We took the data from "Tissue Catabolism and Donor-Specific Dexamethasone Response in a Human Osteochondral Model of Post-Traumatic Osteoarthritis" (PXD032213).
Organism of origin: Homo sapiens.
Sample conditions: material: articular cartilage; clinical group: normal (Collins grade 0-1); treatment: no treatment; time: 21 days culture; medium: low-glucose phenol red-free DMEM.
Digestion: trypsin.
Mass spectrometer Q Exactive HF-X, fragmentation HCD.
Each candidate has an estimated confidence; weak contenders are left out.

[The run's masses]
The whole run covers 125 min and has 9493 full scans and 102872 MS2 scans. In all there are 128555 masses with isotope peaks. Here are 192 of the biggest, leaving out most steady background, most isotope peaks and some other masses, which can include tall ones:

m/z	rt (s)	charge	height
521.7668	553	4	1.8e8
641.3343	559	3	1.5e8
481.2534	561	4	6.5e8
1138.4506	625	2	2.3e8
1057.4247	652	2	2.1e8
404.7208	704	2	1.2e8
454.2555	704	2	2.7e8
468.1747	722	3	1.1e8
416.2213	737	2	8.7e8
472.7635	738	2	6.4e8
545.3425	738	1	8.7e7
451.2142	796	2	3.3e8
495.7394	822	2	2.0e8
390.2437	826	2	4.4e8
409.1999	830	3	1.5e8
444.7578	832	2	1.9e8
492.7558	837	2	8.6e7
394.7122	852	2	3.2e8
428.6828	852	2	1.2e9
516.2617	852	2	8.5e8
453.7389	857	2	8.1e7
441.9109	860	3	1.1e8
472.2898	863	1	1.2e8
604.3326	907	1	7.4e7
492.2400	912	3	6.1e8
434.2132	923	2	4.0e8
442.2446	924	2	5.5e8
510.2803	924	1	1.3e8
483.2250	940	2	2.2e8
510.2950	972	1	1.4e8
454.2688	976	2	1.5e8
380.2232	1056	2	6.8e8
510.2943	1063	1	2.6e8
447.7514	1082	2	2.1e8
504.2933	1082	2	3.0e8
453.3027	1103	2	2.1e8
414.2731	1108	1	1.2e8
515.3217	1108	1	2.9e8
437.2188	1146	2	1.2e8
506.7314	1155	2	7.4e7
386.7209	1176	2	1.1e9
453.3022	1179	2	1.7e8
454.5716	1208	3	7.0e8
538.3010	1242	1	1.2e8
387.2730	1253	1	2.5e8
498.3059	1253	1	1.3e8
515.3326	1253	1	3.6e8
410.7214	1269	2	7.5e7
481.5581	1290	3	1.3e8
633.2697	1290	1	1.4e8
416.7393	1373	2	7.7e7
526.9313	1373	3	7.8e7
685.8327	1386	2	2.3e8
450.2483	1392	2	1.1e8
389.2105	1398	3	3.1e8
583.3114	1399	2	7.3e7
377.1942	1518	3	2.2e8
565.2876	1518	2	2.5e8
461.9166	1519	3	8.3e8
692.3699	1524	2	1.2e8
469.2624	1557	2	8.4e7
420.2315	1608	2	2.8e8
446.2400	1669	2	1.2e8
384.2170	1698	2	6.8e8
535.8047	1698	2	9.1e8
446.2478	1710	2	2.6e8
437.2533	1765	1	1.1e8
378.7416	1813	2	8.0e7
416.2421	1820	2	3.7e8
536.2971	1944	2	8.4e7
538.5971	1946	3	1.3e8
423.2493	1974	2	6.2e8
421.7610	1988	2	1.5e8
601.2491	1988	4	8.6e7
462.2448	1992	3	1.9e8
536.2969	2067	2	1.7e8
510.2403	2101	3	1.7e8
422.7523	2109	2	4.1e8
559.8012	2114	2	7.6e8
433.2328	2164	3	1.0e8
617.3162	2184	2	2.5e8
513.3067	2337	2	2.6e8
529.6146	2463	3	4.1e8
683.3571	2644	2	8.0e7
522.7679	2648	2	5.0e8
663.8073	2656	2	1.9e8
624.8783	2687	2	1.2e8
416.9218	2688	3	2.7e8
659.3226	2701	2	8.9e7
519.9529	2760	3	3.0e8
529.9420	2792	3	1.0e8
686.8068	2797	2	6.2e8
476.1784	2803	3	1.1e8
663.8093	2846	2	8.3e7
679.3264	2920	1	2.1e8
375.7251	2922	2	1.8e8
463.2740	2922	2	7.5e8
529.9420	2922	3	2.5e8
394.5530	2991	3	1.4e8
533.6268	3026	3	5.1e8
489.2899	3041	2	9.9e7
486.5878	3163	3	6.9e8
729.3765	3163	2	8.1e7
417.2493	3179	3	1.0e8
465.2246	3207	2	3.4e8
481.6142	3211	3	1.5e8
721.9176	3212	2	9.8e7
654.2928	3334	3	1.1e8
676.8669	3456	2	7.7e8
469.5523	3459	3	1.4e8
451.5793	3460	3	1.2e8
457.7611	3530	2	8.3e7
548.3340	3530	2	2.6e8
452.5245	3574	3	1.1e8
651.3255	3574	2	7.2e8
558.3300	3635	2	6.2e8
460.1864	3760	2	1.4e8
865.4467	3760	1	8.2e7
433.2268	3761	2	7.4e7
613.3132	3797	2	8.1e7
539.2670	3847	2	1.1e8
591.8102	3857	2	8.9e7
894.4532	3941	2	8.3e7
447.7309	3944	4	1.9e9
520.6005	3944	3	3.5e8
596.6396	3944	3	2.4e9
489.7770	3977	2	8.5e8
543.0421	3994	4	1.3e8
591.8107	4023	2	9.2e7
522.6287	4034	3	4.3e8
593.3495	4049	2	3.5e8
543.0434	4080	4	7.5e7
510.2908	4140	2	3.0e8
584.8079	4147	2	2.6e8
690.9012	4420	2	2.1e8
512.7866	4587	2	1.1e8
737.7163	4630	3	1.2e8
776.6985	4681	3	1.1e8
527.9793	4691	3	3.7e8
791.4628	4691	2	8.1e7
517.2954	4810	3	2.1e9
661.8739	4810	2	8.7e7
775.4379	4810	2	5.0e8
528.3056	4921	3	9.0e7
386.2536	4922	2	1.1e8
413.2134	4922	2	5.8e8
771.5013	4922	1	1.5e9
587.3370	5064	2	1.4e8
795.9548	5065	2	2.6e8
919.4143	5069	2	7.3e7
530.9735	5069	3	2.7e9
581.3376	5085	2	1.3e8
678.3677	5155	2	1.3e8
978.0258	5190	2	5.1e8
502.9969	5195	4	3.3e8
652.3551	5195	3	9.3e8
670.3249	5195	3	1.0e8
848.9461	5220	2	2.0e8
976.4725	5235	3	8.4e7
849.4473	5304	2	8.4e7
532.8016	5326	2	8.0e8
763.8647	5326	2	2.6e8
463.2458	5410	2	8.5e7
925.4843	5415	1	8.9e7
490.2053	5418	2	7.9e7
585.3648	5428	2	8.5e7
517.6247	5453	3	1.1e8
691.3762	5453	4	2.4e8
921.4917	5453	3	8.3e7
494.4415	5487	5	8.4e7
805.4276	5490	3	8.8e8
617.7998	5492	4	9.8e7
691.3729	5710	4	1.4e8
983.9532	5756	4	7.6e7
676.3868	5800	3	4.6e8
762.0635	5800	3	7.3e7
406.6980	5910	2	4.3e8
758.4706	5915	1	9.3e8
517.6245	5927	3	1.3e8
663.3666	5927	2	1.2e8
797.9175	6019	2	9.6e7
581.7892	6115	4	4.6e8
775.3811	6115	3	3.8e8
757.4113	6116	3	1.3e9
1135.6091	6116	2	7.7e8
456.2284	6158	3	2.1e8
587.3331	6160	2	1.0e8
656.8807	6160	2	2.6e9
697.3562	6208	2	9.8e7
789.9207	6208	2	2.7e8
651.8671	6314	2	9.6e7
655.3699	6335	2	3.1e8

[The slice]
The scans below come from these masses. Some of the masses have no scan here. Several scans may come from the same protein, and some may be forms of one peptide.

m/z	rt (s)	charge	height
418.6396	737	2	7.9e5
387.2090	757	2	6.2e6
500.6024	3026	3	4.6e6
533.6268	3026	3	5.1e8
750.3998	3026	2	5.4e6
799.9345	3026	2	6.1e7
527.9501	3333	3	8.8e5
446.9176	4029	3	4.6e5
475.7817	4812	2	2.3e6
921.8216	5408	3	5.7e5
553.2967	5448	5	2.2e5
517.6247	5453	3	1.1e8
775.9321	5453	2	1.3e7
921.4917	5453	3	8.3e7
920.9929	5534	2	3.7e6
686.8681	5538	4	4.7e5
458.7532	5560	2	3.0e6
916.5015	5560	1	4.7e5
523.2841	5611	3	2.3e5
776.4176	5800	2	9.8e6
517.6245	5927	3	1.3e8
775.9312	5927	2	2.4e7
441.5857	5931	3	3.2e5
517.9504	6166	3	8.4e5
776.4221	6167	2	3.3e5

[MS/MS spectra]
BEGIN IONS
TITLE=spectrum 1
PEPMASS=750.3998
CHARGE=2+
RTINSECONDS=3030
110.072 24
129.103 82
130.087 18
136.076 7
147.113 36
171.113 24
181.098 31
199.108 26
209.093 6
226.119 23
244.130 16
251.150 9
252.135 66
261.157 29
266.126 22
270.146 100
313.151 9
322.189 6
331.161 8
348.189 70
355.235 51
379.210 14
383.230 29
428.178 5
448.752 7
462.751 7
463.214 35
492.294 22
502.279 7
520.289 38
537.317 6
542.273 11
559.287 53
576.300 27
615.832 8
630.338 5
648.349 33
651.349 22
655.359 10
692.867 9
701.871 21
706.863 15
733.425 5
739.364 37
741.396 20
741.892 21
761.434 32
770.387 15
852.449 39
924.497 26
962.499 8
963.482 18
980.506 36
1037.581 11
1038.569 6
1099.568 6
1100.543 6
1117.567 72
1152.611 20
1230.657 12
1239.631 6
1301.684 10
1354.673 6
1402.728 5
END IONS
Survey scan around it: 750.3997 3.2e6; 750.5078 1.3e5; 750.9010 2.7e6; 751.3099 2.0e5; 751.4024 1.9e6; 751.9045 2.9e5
Proposed sequence: PTAIHQLYLDSNK
Est. probability: 99%
Marked peaks:
110.072: Imm-H
129.103: y1-H2O
130.087: y1-NH3
136.076: Imm-Y
147.113: y1
171.113: a2
181.098: b2-H2O
199.108: b2
244.130: y2-NH3
251.150: internal IH
252.135: b3-H2O
261.157: y2
266.126: internal HQ
270.146: b3
322.189: internal AIH
331.161: y3-NH3
348.189: y3
355.235: a4
379.210: internal IHQ
383.230: b4
462.751: b8²⁺
463.214: y4
492.294: a5
502.279: b5-H2O
520.289: b5
542.273: internal HQLY
559.287: y9²⁺
576.300: y5
615.832: y10²⁺
630.338: b6-H2O
648.349: b6
651.349: y11²⁺
692.867: y12-H2O²⁺
701.871: y12²⁺
739.364: y6
741.396: p-H2O²⁺
741.892: p-NH3²⁺
761.434: b7
852.449: y7
924.497: b8
962.499: y8-H2O
963.482: y8-NH3
980.506: y8
1037.581: b9
1100.543: y9-NH3
1117.567: y9
1152.611: b10
1230.657: y10
1239.631: b11
1301.684: y11
1402.728: y12

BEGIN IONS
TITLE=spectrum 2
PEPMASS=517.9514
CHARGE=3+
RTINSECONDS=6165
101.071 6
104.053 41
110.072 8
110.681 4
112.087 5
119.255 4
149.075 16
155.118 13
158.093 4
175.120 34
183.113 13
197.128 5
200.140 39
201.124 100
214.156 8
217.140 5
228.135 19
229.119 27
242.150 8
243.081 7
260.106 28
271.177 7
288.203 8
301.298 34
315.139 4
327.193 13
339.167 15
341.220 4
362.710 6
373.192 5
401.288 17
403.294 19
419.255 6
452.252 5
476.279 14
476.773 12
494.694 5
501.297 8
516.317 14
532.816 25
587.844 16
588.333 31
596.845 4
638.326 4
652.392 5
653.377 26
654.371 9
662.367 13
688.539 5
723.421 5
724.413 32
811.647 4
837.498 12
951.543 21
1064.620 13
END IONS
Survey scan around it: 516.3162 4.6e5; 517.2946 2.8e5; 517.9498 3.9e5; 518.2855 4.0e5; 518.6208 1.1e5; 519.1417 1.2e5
Proposed sequence: N(+0.98)LMQLNLAHN(+0.98)ILR
Est. probability: 95%
Marked peaks:
101.071: Imm-Q
104.053: Imm-M
110.072: Imm-H
112.087: Imm-R-NH3
158.093: y1-NH3
175.120: y1
200.140: internal LN-CO
201.124: a2
214.156: internal QL-CO
228.135: internal LN
229.119: b2
242.150: internal QL
260.106: internal MQ
271.177: y2-NH3
288.203: y2
327.193: y5²⁺
341.220: internal LNL
362.710: y6²⁺
373.192: internal LMQ
401.288: y3
419.255: y7²⁺
476.279: y8²⁺
516.317: y4
532.816: y9²⁺
588.333: y10-NH3²⁺
596.845: y10²⁺
653.377: y5
662.367: y11²⁺
724.413: y6
837.498: y7
951.543: y8
1064.620: y9

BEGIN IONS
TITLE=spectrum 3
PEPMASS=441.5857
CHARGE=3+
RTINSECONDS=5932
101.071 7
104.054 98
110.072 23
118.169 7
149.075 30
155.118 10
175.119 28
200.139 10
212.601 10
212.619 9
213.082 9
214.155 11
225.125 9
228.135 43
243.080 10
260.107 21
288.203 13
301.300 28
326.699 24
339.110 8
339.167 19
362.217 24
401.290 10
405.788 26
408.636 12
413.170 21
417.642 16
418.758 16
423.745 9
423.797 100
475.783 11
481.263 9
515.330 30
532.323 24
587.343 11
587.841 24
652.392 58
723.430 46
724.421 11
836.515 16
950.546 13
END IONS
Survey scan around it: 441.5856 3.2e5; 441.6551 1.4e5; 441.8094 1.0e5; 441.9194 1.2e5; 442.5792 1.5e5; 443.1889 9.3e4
Relative to scan 2, this peptide measures about 229.10 Da lighter. Shared peaks include scan 2's y1, y2 and y3.
Proposed sequence: MQLNLAHNILR
Est. probability: 99%
Marked peaks:
101.071: Imm-Q
104.054: Imm-M
110.072: Imm-H
175.119: y1
200.139: internal LN-CO
228.135: internal LN
243.080: b2-NH3
260.107: b2
288.203: y2
326.699: y5²⁺
362.217: y6²⁺
401.290: y3
418.758: y7²⁺
475.783: y8²⁺
515.330: y4
532.323: y9²⁺
587.841: y10-NH3²⁺
652.392: y5
723.430: y6
836.515: y7
950.546: y8

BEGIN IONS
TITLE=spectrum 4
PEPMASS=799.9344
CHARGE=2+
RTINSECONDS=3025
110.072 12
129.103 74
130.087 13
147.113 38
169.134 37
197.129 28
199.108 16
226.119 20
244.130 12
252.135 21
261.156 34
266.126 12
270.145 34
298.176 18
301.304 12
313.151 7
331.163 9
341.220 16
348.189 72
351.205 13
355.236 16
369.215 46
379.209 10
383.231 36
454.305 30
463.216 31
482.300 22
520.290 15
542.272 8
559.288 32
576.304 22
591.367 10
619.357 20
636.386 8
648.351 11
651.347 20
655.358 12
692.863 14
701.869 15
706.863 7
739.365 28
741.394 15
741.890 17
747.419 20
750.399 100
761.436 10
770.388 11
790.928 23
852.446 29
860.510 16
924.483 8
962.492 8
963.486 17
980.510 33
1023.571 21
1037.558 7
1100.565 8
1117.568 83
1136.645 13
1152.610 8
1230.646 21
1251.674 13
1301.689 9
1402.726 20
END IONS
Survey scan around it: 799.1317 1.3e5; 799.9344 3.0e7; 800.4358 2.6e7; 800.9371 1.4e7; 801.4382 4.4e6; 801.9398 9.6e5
Relative to scan 1, this peptide measures about 99.07 Da heavier. The two peak together, so the shorter may have broken off the longer in the ion source. Shared peaks include that scan's y8, y9, y9²⁺, y10, y11, y11²⁺, y12 and y12²⁺. Moved by the same mass: scan 1's b2 to 298.176 (b3 here), b3 to 369.215 (b4 here), b4 to 482.300 (b5 here), b5 to 619.357 (b6 here), b6 to 747.419 (b7 here).
Proposed sequence: VPTAIHQLYLDSNK
Est. probability: 99%
Marked peaks:
110.072: Imm-H
129.103: y1-H2O
130.087: y1-NH3
147.113: y1
169.134: a2
197.129: b2
199.108: internal PT
244.130: y2-NH3
252.135: internal PTA-H2O
261.156: y2
266.126: internal HQ
270.145: internal PTA
298.176: b3
331.163: y3-NH3
341.220: a4
348.189: y3
351.205: b4-H2O
369.215: b4
379.209: internal IHQ
383.231: internal PTAI
454.305: a5
463.216: y4
482.300: b5
520.290: internal PTAIH
542.272: internal HQLY
559.288: y9²⁺
576.304: y5
591.367: a6
619.357: b6
648.351: internal PTAIHQ
651.347: y11²⁺
692.863: y12-H2O²⁺
701.869: y12²⁺
739.365: y6
741.394: y13-H2O²⁺
741.890: y13-NH3²⁺
747.419: b7
750.399: y13²⁺
790.928: p-H2O²⁺
852.446: y7
860.510: b8
962.492: y8-H2O
963.486: y8-NH3
980.510: y8
1023.571: b9
1117.568: y9
1136.645: b10
1230.646: y10
1251.674: b11
1301.689: y11
1402.726: y12

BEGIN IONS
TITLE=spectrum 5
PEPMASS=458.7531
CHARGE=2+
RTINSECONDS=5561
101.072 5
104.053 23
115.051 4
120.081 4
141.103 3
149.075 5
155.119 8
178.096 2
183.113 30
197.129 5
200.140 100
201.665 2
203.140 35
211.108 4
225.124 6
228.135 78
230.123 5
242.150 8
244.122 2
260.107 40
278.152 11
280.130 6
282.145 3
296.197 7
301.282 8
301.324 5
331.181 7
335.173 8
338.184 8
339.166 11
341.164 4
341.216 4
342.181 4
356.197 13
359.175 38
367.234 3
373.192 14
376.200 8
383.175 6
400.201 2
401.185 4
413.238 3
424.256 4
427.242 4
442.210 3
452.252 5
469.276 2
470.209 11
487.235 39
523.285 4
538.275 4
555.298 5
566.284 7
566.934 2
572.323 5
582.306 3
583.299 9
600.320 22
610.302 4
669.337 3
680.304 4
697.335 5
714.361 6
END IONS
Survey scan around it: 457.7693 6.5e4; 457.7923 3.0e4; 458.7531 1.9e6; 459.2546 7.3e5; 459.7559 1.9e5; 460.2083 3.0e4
Proposed sequence: NLMQLNLA
Est. probability: 98%
Marked peaks:
101.072: Imm-Q
104.053: Imm-M
200.140: a2
203.140: y2
211.108: b2-NH3
228.135: b2
242.150: internal QL
260.107: internal MQ
331.181: a3
341.164: b3-H2O
341.216: internal LNL
356.197: internal QLN
359.175: b3
373.192: internal LMQ
413.238: y4-NH3
469.276: internal QLNL
470.209: b4-NH3
487.235: b4
572.323: a5
582.306: b5-H2O
600.320: b5
697.335: b6-NH3
714.361: b6

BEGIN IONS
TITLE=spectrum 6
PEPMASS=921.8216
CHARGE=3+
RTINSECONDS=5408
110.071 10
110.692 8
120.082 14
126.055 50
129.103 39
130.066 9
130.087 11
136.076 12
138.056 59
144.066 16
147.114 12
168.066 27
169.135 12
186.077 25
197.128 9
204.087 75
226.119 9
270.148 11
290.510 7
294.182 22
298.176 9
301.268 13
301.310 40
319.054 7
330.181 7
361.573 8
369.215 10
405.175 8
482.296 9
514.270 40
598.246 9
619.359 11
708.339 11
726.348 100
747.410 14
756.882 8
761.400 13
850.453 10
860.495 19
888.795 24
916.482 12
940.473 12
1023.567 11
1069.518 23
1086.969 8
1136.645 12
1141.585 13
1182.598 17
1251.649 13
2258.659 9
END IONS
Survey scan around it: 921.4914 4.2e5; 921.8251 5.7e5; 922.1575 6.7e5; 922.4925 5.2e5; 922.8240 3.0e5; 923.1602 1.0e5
Against scan 4, the neutral mass is about 1164.59 Da heavier. The peaks in common include scan 4's b5, b6, b7, b8, b9, b10, b11 and y1. Moved by the same mass, divided by the ion's charge: that scan's y9²⁺ to 1141.585 (y19²⁺ here).
Proposed sequence: VPTAIHQLYLDSN(+0.98)KIETIPN(+0.98)GYFK
Est. probability: 90%
Marked peaks:
110.071: Imm-H
120.082: Imm-F
129.103: y1-H2O
130.087: y1-NH3
136.076: Imm-Y
147.114: y1
169.135: a2
197.128: b2
294.182: y2
298.176: b3
369.215: b4
482.296: b5
514.270: y4
619.359: b6
726.348: y6
747.410: b7
756.882: y13²⁺
860.495: b8
888.795: y23³⁺
940.473: y8
1023.567: b9
1069.518: y9
1136.645: b10
1141.585: y19²⁺
1182.598: y10
1251.649: b11

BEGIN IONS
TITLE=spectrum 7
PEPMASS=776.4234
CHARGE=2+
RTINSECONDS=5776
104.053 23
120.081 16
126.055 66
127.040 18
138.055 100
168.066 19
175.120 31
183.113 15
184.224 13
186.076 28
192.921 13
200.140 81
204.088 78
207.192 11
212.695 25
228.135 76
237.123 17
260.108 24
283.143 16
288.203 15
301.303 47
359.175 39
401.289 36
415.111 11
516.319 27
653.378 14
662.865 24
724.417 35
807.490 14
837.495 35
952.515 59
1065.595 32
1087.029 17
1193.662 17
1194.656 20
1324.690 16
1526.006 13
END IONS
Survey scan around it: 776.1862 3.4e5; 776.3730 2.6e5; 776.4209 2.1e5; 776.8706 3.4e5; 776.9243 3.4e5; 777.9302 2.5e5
The same neutral mass as scan 2, in a different charge state, but 6 min earlier. A modification may sit on another residue here, which would move the fragments between the two sites. Shared peaks include that scan's y1, y2, y3, y4, y5, y6 and y7.
Proposed sequence: NLMQLN(+0.98)LAHN(+0.98)ILR
Est. probability: 99%
Marked peaks:
104.053: Imm-M
175.120: y1
200.140: a2
228.135: b2
260.108: internal MQ
288.203: y2
359.175: b3
401.289: y3
516.319: y4
653.378: y5
662.865: y11²⁺
724.417: y6
837.495: y7
952.515: y8
1065.595: y9
1193.662: y10
1194.656: y10 13C
1324.690: y11

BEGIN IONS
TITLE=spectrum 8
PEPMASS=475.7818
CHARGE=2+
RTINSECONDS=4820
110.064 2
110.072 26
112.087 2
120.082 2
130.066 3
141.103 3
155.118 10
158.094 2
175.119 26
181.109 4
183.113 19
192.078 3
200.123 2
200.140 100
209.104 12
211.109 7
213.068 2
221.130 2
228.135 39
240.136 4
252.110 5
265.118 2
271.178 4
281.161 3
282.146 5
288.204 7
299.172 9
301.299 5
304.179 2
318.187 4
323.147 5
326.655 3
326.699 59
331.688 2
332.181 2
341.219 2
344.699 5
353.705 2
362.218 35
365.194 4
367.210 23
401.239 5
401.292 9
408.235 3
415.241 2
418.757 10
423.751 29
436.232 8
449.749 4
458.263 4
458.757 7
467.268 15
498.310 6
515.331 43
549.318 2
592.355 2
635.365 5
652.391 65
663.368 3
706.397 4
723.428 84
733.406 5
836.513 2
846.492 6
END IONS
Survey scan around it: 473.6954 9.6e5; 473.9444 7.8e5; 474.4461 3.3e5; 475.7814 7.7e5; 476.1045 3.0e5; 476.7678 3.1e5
Against scan 3, this peptide measures about 372.19 Da lighter. Shared peaks include that scan's y3, y4, y5, y5²⁺, y6, y6²⁺, y7 and y7²⁺.
Proposed sequence: NLAHNILR
Est. probability: 99%
Marked peaks:
110.072: Imm-H
112.087: Imm-R-NH3
158.094: y1-NH3
175.119: y1
181.109: internal AH-CO
200.140: a2
209.104: internal AH
211.109: b2-NH3
228.135: b2
252.110: internal HN
271.178: a3
281.161: b3-H2O
282.146: b3-NH3
288.204: y2
299.172: b3
318.187: y5-NH3²⁺
323.147: internal AHN
326.699: y5²⁺
332.181: b6²⁺
341.219: internal NIL
353.705: y6-NH3²⁺
362.218: y6²⁺
365.194: internal HNI
401.292: y3
408.235: a4
418.757: y7²⁺
436.232: b4
467.268: p-NH3²⁺
498.310: y4-NH3
515.331: y4
635.365: y5-NH3
652.391: y5
706.397: y6-NH3
723.428: y6
836.513: y7

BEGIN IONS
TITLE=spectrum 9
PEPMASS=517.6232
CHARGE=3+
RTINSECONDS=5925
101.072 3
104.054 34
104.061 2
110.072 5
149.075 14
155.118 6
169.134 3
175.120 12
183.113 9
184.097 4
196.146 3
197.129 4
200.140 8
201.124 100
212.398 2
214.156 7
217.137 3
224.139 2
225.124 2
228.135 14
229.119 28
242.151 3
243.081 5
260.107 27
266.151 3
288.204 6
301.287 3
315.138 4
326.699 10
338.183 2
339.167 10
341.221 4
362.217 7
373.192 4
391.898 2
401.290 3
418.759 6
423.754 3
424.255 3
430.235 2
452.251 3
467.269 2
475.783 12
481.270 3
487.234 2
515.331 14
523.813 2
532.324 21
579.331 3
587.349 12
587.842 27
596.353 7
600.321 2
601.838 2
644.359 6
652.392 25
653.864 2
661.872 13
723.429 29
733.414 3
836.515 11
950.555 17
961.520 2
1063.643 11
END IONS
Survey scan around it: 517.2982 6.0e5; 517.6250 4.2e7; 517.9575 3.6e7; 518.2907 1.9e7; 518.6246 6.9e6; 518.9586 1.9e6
Compared with scan 7, this peptide measures about 0.98 Da lighter. The peaks in common include that scan's y1, y2 and y3. Shifted by that mass: that scan's y4 to 515.331, y5 to 652.392, y6 to 723.429, y7 to 836.515.
Proposed sequence: N(+0.98)LMQLNLAHNILR
Est. probability: 85%
Close rivals: NLMQLNLAHNILR isolated at M+1, 15%
Marked peaks for the leading candidate:
101.072: Imm-Q
104.054: Imm-M
110.072: Imm-H
175.120: y1
200.140: internal LN-CO
201.124: a2
214.156: internal QL-CO
228.135: internal LN
229.119: b2
242.151: internal QL
260.107: internal MQ
288.204: y2
326.699: y5²⁺
341.221: internal LNL
362.217: y6²⁺
373.192: internal LMQ
401.290: y3
418.759: y7²⁺
467.269: y8-NH3²⁺
475.783: y8²⁺
487.234: internal MQLN
515.331: y4
523.813: y9-NH3²⁺
532.324: y9²⁺
587.842: y10-NH3²⁺
596.353: y10²⁺
652.392: y5
661.872: y11²⁺
723.429: y6
836.515: y7
950.555: y8
1063.643: y9

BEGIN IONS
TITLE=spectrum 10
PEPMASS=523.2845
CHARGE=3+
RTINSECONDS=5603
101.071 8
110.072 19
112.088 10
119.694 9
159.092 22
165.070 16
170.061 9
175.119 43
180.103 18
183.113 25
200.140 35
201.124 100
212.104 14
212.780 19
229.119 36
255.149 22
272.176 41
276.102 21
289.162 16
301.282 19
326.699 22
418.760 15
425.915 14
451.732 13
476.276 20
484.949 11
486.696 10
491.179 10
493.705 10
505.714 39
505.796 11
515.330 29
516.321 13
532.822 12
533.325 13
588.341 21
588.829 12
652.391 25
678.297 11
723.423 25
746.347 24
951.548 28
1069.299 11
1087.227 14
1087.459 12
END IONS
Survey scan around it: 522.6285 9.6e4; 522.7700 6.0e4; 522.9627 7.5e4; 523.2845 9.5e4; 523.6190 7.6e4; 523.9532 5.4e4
Against scan 2, the neutral mass is about 16.00 Da heavier. Recurring here: that scan's b2, y1, y8, y8²⁺ and y9²⁺.
Proposed sequence: N(+0.98)LM(+15.99)QLN(+0.98)LAHNILR
Est. probability: 95%
Marked peaks:
101.071: Imm-Q
110.072: Imm-H
112.088: Imm-R-NH3
175.119: y1
201.124: a2
229.119: b2
276.102: internal M(+15.99)Q
326.699: y5²⁺
418.760: y7²⁺
476.276: y8²⁺
515.330: y4
532.822: y9²⁺
533.325: y9²⁺ 13C
588.341: y10-NH3²⁺
652.391: y5
723.423: y6
951.548: y8

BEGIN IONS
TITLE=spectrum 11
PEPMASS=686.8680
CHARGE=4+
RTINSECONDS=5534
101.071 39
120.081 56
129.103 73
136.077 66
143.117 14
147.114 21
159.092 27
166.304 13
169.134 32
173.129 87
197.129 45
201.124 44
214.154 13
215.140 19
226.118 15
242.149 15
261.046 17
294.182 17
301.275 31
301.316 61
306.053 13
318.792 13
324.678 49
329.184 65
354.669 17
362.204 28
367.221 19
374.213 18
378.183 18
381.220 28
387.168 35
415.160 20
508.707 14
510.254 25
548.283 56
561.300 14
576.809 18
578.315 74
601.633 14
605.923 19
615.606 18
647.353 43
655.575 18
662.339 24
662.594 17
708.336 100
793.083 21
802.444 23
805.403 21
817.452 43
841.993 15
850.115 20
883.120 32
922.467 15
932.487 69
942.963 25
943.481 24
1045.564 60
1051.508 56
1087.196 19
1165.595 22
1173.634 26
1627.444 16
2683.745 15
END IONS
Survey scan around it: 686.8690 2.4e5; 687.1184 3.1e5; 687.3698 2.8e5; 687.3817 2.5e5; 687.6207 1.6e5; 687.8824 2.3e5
Proposed sequence: VPTAIHQLYLDSNKIETIPN(-17.03)GYFK
Est. probability: 35%
Marked peaks:
101.071: Imm-Q
120.081: Imm-F
129.103: y1-H2O
136.077: Imm-Y
147.114: y1
169.134: a2
197.129: b2
294.182: y2
354.669: y6²⁺
374.213: b7²⁺
415.160: internal PN(-17.03)GY
708.336: y6
850.115: y22³⁺
922.467: y8
942.963: y16²⁺
1051.508: y9

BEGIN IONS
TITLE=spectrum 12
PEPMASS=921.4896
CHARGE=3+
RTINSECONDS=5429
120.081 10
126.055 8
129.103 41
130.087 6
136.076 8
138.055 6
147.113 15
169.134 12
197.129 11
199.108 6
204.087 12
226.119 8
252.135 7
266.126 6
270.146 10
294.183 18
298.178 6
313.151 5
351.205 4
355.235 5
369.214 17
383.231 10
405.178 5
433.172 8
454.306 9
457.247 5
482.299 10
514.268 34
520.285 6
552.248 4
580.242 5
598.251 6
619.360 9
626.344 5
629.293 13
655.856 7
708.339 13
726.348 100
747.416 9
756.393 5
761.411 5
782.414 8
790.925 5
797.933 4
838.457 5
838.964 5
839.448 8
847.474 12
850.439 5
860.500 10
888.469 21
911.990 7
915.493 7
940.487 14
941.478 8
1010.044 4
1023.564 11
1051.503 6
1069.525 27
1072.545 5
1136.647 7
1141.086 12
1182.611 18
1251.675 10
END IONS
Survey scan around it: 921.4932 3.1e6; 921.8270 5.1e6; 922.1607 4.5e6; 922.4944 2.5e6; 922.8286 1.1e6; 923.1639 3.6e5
Relative to scan 6, the neutral mass is about 1.00 Da lighter. Recurring here: scan 6's b11, y1, y2, y4, y6, y8, y9 and y10. Moved by the same mass, divided by the ion's charge: that scan's y13²⁺ to 756.393, y19²⁺ to 1141.086, y23³⁺ to 888.469.
Proposed sequence: VPTAIHQLYLDSNKIETIPN(+0.98)GYFK
Est. probability: 99%
Marked peaks:
120.081: Imm-F
129.103: y1-H2O
130.087: y1-NH3
136.076: Imm-Y
147.113: y1
169.134: a2
197.129: b2
199.108: internal PT
252.135: internal PTA-H2O
266.126: internal HQ
270.146: internal PTA
294.183: y2
298.178: b3
351.205: b4-H2O
369.214: b4
383.231: internal PTAI
433.172: internal PN(+0.98)GY
454.306: a5
457.247: y3
482.299: b5
514.268: y4
580.242: internal PN(+0.98)GYF
619.360: b6
626.344: b11²⁺
629.293: y5
655.856: y11²⁺
726.348: y6
747.416: b7
756.393: y13²⁺
782.414: b14-NH3²⁺
790.925: b14²⁺
838.457: b15-H2O²⁺
838.964: b15-NH3²⁺
847.474: b15²⁺
860.500: b8
888.469: y23³⁺
911.990: b16²⁺
915.493: p-H2O³⁺
940.487: y8
1010.044: b18-H2O²⁺
1023.564: b9
1051.503: y9-H2O
1069.525: y9
1072.545: y18²⁺
1136.647: b10
1141.086: y19²⁺
1182.611: y10
1251.675: b11

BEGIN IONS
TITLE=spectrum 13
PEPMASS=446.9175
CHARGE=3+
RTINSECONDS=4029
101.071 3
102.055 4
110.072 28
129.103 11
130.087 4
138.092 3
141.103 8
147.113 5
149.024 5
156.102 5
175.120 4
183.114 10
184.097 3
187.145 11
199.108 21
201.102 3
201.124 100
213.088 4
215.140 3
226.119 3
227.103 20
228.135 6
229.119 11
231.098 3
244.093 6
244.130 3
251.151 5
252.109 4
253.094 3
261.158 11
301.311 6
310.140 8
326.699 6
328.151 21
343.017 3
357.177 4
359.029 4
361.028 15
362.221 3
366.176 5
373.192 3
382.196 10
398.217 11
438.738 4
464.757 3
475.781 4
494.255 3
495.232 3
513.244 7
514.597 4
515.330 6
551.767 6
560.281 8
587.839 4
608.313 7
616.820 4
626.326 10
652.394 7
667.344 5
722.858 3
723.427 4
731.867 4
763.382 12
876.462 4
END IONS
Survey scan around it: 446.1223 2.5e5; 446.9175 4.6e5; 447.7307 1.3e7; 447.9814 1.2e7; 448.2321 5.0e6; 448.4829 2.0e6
Relative to scan 3, this peptide measures about 16.00 Da heavier. The peaks in common include scan 3's y1, y4, y5, y5²⁺, y6, y6²⁺ and y8²⁺.
Proposed sequence: M(+15.99)QLNLAHNILR
Est. probability: 55%
Marked peaks:
101.071: Imm-Q
110.072: Imm-H
175.120: y1
326.699: y5²⁺
362.221: y6²⁺
475.781: y8²⁺
515.330: y4
587.839: y10-NH3²⁺
652.394: y5
723.427: y6

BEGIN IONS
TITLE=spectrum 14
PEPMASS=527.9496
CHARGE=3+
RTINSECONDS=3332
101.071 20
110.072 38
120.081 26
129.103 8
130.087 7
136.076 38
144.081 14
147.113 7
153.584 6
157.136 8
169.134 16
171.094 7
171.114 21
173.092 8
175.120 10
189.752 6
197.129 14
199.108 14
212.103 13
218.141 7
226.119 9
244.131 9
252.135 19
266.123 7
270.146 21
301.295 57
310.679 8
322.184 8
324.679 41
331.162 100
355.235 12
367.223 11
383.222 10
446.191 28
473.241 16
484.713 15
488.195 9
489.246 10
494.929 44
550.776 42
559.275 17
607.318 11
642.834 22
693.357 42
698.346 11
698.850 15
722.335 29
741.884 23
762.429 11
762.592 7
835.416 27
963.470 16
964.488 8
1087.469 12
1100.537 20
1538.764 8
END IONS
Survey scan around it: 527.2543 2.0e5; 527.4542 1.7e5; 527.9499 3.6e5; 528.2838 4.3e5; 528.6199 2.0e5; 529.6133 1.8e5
Against scan 4, this peptide measures about 17.03 Da lighter. Recurring here: that scan's b2 and y1. Moved by the same mass: scan 4's y2 to 244.131, y3 to 331.162, y4 to 446.191, y5 to 559.275, y6 to 722.335.
Proposed sequence: VPTAIHQLYLDSN(-17.03)K
Est. probability: 75%
Marked peaks:
101.071: Imm-Q
110.072: Imm-H
129.103: y1-H2O
130.087: y1-NH3
136.076: Imm-Y
147.113: y1
169.134: a2
171.114: internal PT-CO
173.092: internal TA
197.129: b2
199.108: internal PT
226.119: y2-H2O
244.131: y2
252.135: internal PTA-H2O
266.123: internal HQ
270.146: internal PTA
331.162: y3
446.191: y4
473.241: y8-H2O²⁺
494.929: y13³⁺
550.776: y9²⁺
559.275: y5
607.318: y10²⁺
642.834: y11²⁺
693.357: y12²⁺
722.335: y6
741.884: y13²⁺
835.416: y7
963.470: y8
1100.537: y9

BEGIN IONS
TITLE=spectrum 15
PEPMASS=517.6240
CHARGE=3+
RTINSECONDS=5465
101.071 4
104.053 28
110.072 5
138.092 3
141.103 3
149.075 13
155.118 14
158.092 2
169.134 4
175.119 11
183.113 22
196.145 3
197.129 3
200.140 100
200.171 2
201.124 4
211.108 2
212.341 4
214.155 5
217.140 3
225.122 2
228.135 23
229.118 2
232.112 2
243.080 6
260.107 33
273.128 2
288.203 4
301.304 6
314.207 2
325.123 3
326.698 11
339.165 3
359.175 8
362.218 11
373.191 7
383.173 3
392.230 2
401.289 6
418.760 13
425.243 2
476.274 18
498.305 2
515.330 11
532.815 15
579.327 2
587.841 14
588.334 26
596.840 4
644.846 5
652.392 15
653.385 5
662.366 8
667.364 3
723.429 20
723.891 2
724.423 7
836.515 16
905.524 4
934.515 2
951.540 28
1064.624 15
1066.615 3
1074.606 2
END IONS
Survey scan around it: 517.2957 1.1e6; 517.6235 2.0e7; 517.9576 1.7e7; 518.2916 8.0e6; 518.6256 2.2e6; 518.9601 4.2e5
Same precursor as scan 9, but 8 min earlier. A modification may sit on another residue here, which would move the fragments between the two sites. Recurring here: that scan's y3, y4, y5, y5²⁺, y6, y6²⁺, y7 and y7²⁺.
Proposed sequence: NLMQLN(+0.98)LAHNILR
Est. probability: 99%
Marked peaks:
101.071: Imm-Q
104.053: Imm-M
110.072: Imm-H
158.092: y1-NH3
175.119: y1
200.140: a2
201.124: internal LN(+0.98)-CO
211.108: b2-NH3
228.135: b2
229.118: internal LN(+0.98)
232.112: internal MQ-CO
260.107: internal MQ
288.203: y2
326.698: y5²⁺
359.175: b3
362.218: y6²⁺
373.191: internal LMQ
401.289: y3
418.760: y7²⁺
476.274: y8²⁺
498.305: y4-NH3
515.330: y4
532.815: y9²⁺
588.334: y10-NH3²⁺
596.840: y10²⁺
652.392: y5
662.366: y11²⁺
723.429: y6
836.515: y7
934.515: y8-NH3
951.540: y8
1064.624: y9

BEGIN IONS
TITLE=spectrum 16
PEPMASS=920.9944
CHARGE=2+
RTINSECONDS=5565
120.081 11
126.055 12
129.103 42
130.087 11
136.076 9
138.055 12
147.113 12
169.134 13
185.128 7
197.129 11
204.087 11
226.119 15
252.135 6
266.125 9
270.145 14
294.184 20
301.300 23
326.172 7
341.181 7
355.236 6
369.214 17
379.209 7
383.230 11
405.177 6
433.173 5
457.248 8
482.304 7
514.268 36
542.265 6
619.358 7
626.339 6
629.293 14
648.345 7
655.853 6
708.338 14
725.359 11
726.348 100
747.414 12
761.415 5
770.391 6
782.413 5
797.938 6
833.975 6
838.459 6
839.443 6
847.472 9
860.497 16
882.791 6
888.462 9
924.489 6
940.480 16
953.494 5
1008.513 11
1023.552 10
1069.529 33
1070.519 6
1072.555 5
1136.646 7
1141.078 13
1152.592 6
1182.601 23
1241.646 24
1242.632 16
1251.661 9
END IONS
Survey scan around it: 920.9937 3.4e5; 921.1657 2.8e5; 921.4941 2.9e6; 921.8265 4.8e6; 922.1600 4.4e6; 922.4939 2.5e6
Against scan 4, the neutral mass is about 242.12 Da heavier. The peaks in common include that scan's b4, b5, b6, b7, b8, b9, b10 and b11.
Proposed sequence: VPTAIHQLYLDSNKIE
Est. probability: 99%
Marked peaks:
136.076: Imm-Y
169.134: a2
197.129: b2
369.214: b4
482.304: b5
619.358: b6
626.339: b11²⁺
747.414: b7
782.413: b14-NH3²⁺
838.459: b15-H2O²⁺
847.472: b15²⁺
860.497: b8
1023.552: b9
1136.646: b10
1251.661: b11

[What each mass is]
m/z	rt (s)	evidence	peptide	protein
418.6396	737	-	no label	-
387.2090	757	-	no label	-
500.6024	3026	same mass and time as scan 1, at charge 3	PTAIHQLYLDSNK	PRELP
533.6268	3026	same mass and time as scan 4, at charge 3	VPTAIHQLYLDSNK	PRELP
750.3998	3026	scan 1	PTAIHQLYLDSNK	PRELP
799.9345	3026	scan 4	VPTAIHQLYLDSNK	PRELP
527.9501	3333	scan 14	VPTAIHQLYLDSN(-17.03)K (uncertain)	PRELP, if the peptide is right
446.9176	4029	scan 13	M(+15.99)QLNLAHNILR (uncertain)	PRELP, if the peptide is right
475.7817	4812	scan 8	NLAHNILR	PRELP
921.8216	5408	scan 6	VPTAIHQLYLDSN(+0.98)KIETIPN(+0.98)GYFK	PRELP
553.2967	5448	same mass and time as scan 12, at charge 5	VPTAIHQLYLDSNKIETIPN(+0.98)GYFK	PRELP
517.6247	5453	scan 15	NLMQLN(+0.98)LAHNILR	PRELP
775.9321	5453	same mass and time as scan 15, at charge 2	NLMQLN(+0.98)LAHNILR	PRELP
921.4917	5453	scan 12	VPTAIHQLYLDSNKIETIPN(+0.98)GYFK	PRELP
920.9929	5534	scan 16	VPTAIHQLYLDSNKIE	PRELP
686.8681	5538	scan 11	VPTAIHQLYLDSNKIETIPN(-17.03)GYFK (only a guess)	PRELP, if the peptide is right
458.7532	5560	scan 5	NLMQLNLA	PRELP
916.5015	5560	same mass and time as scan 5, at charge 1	NLMQLNLA	PRELP
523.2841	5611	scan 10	N(+0.98)LM(+15.99)QLN(+0.98)LAHNILR	PRELP
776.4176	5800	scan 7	NLMQLN(+0.98)LAHN(+0.98)ILR	PRELP
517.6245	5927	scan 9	N(+0.98)LMQLNLAHNILR	PRELP
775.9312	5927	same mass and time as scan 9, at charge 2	N(+0.98)LMQLNLAHNILR	PRELP
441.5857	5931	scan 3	MQLNLAHNILR	PRELP
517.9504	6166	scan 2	N(+0.98)LMQLNLAHN(+0.98)ILR	PRELP
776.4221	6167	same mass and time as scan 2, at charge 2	N(+0.98)LMQLNLAHN(+0.98)ILR	PRELP

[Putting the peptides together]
- Scans 1, 2, 3, 4, 5, 6, 7, 8, 9, 10, 12, 15 and 16: 8 peptides of Prolargin (PRELP, P51888). These scans cover residues 222-234 and 240-263 of its 382 residues. Scans 11, 13 and 14 may belong here too.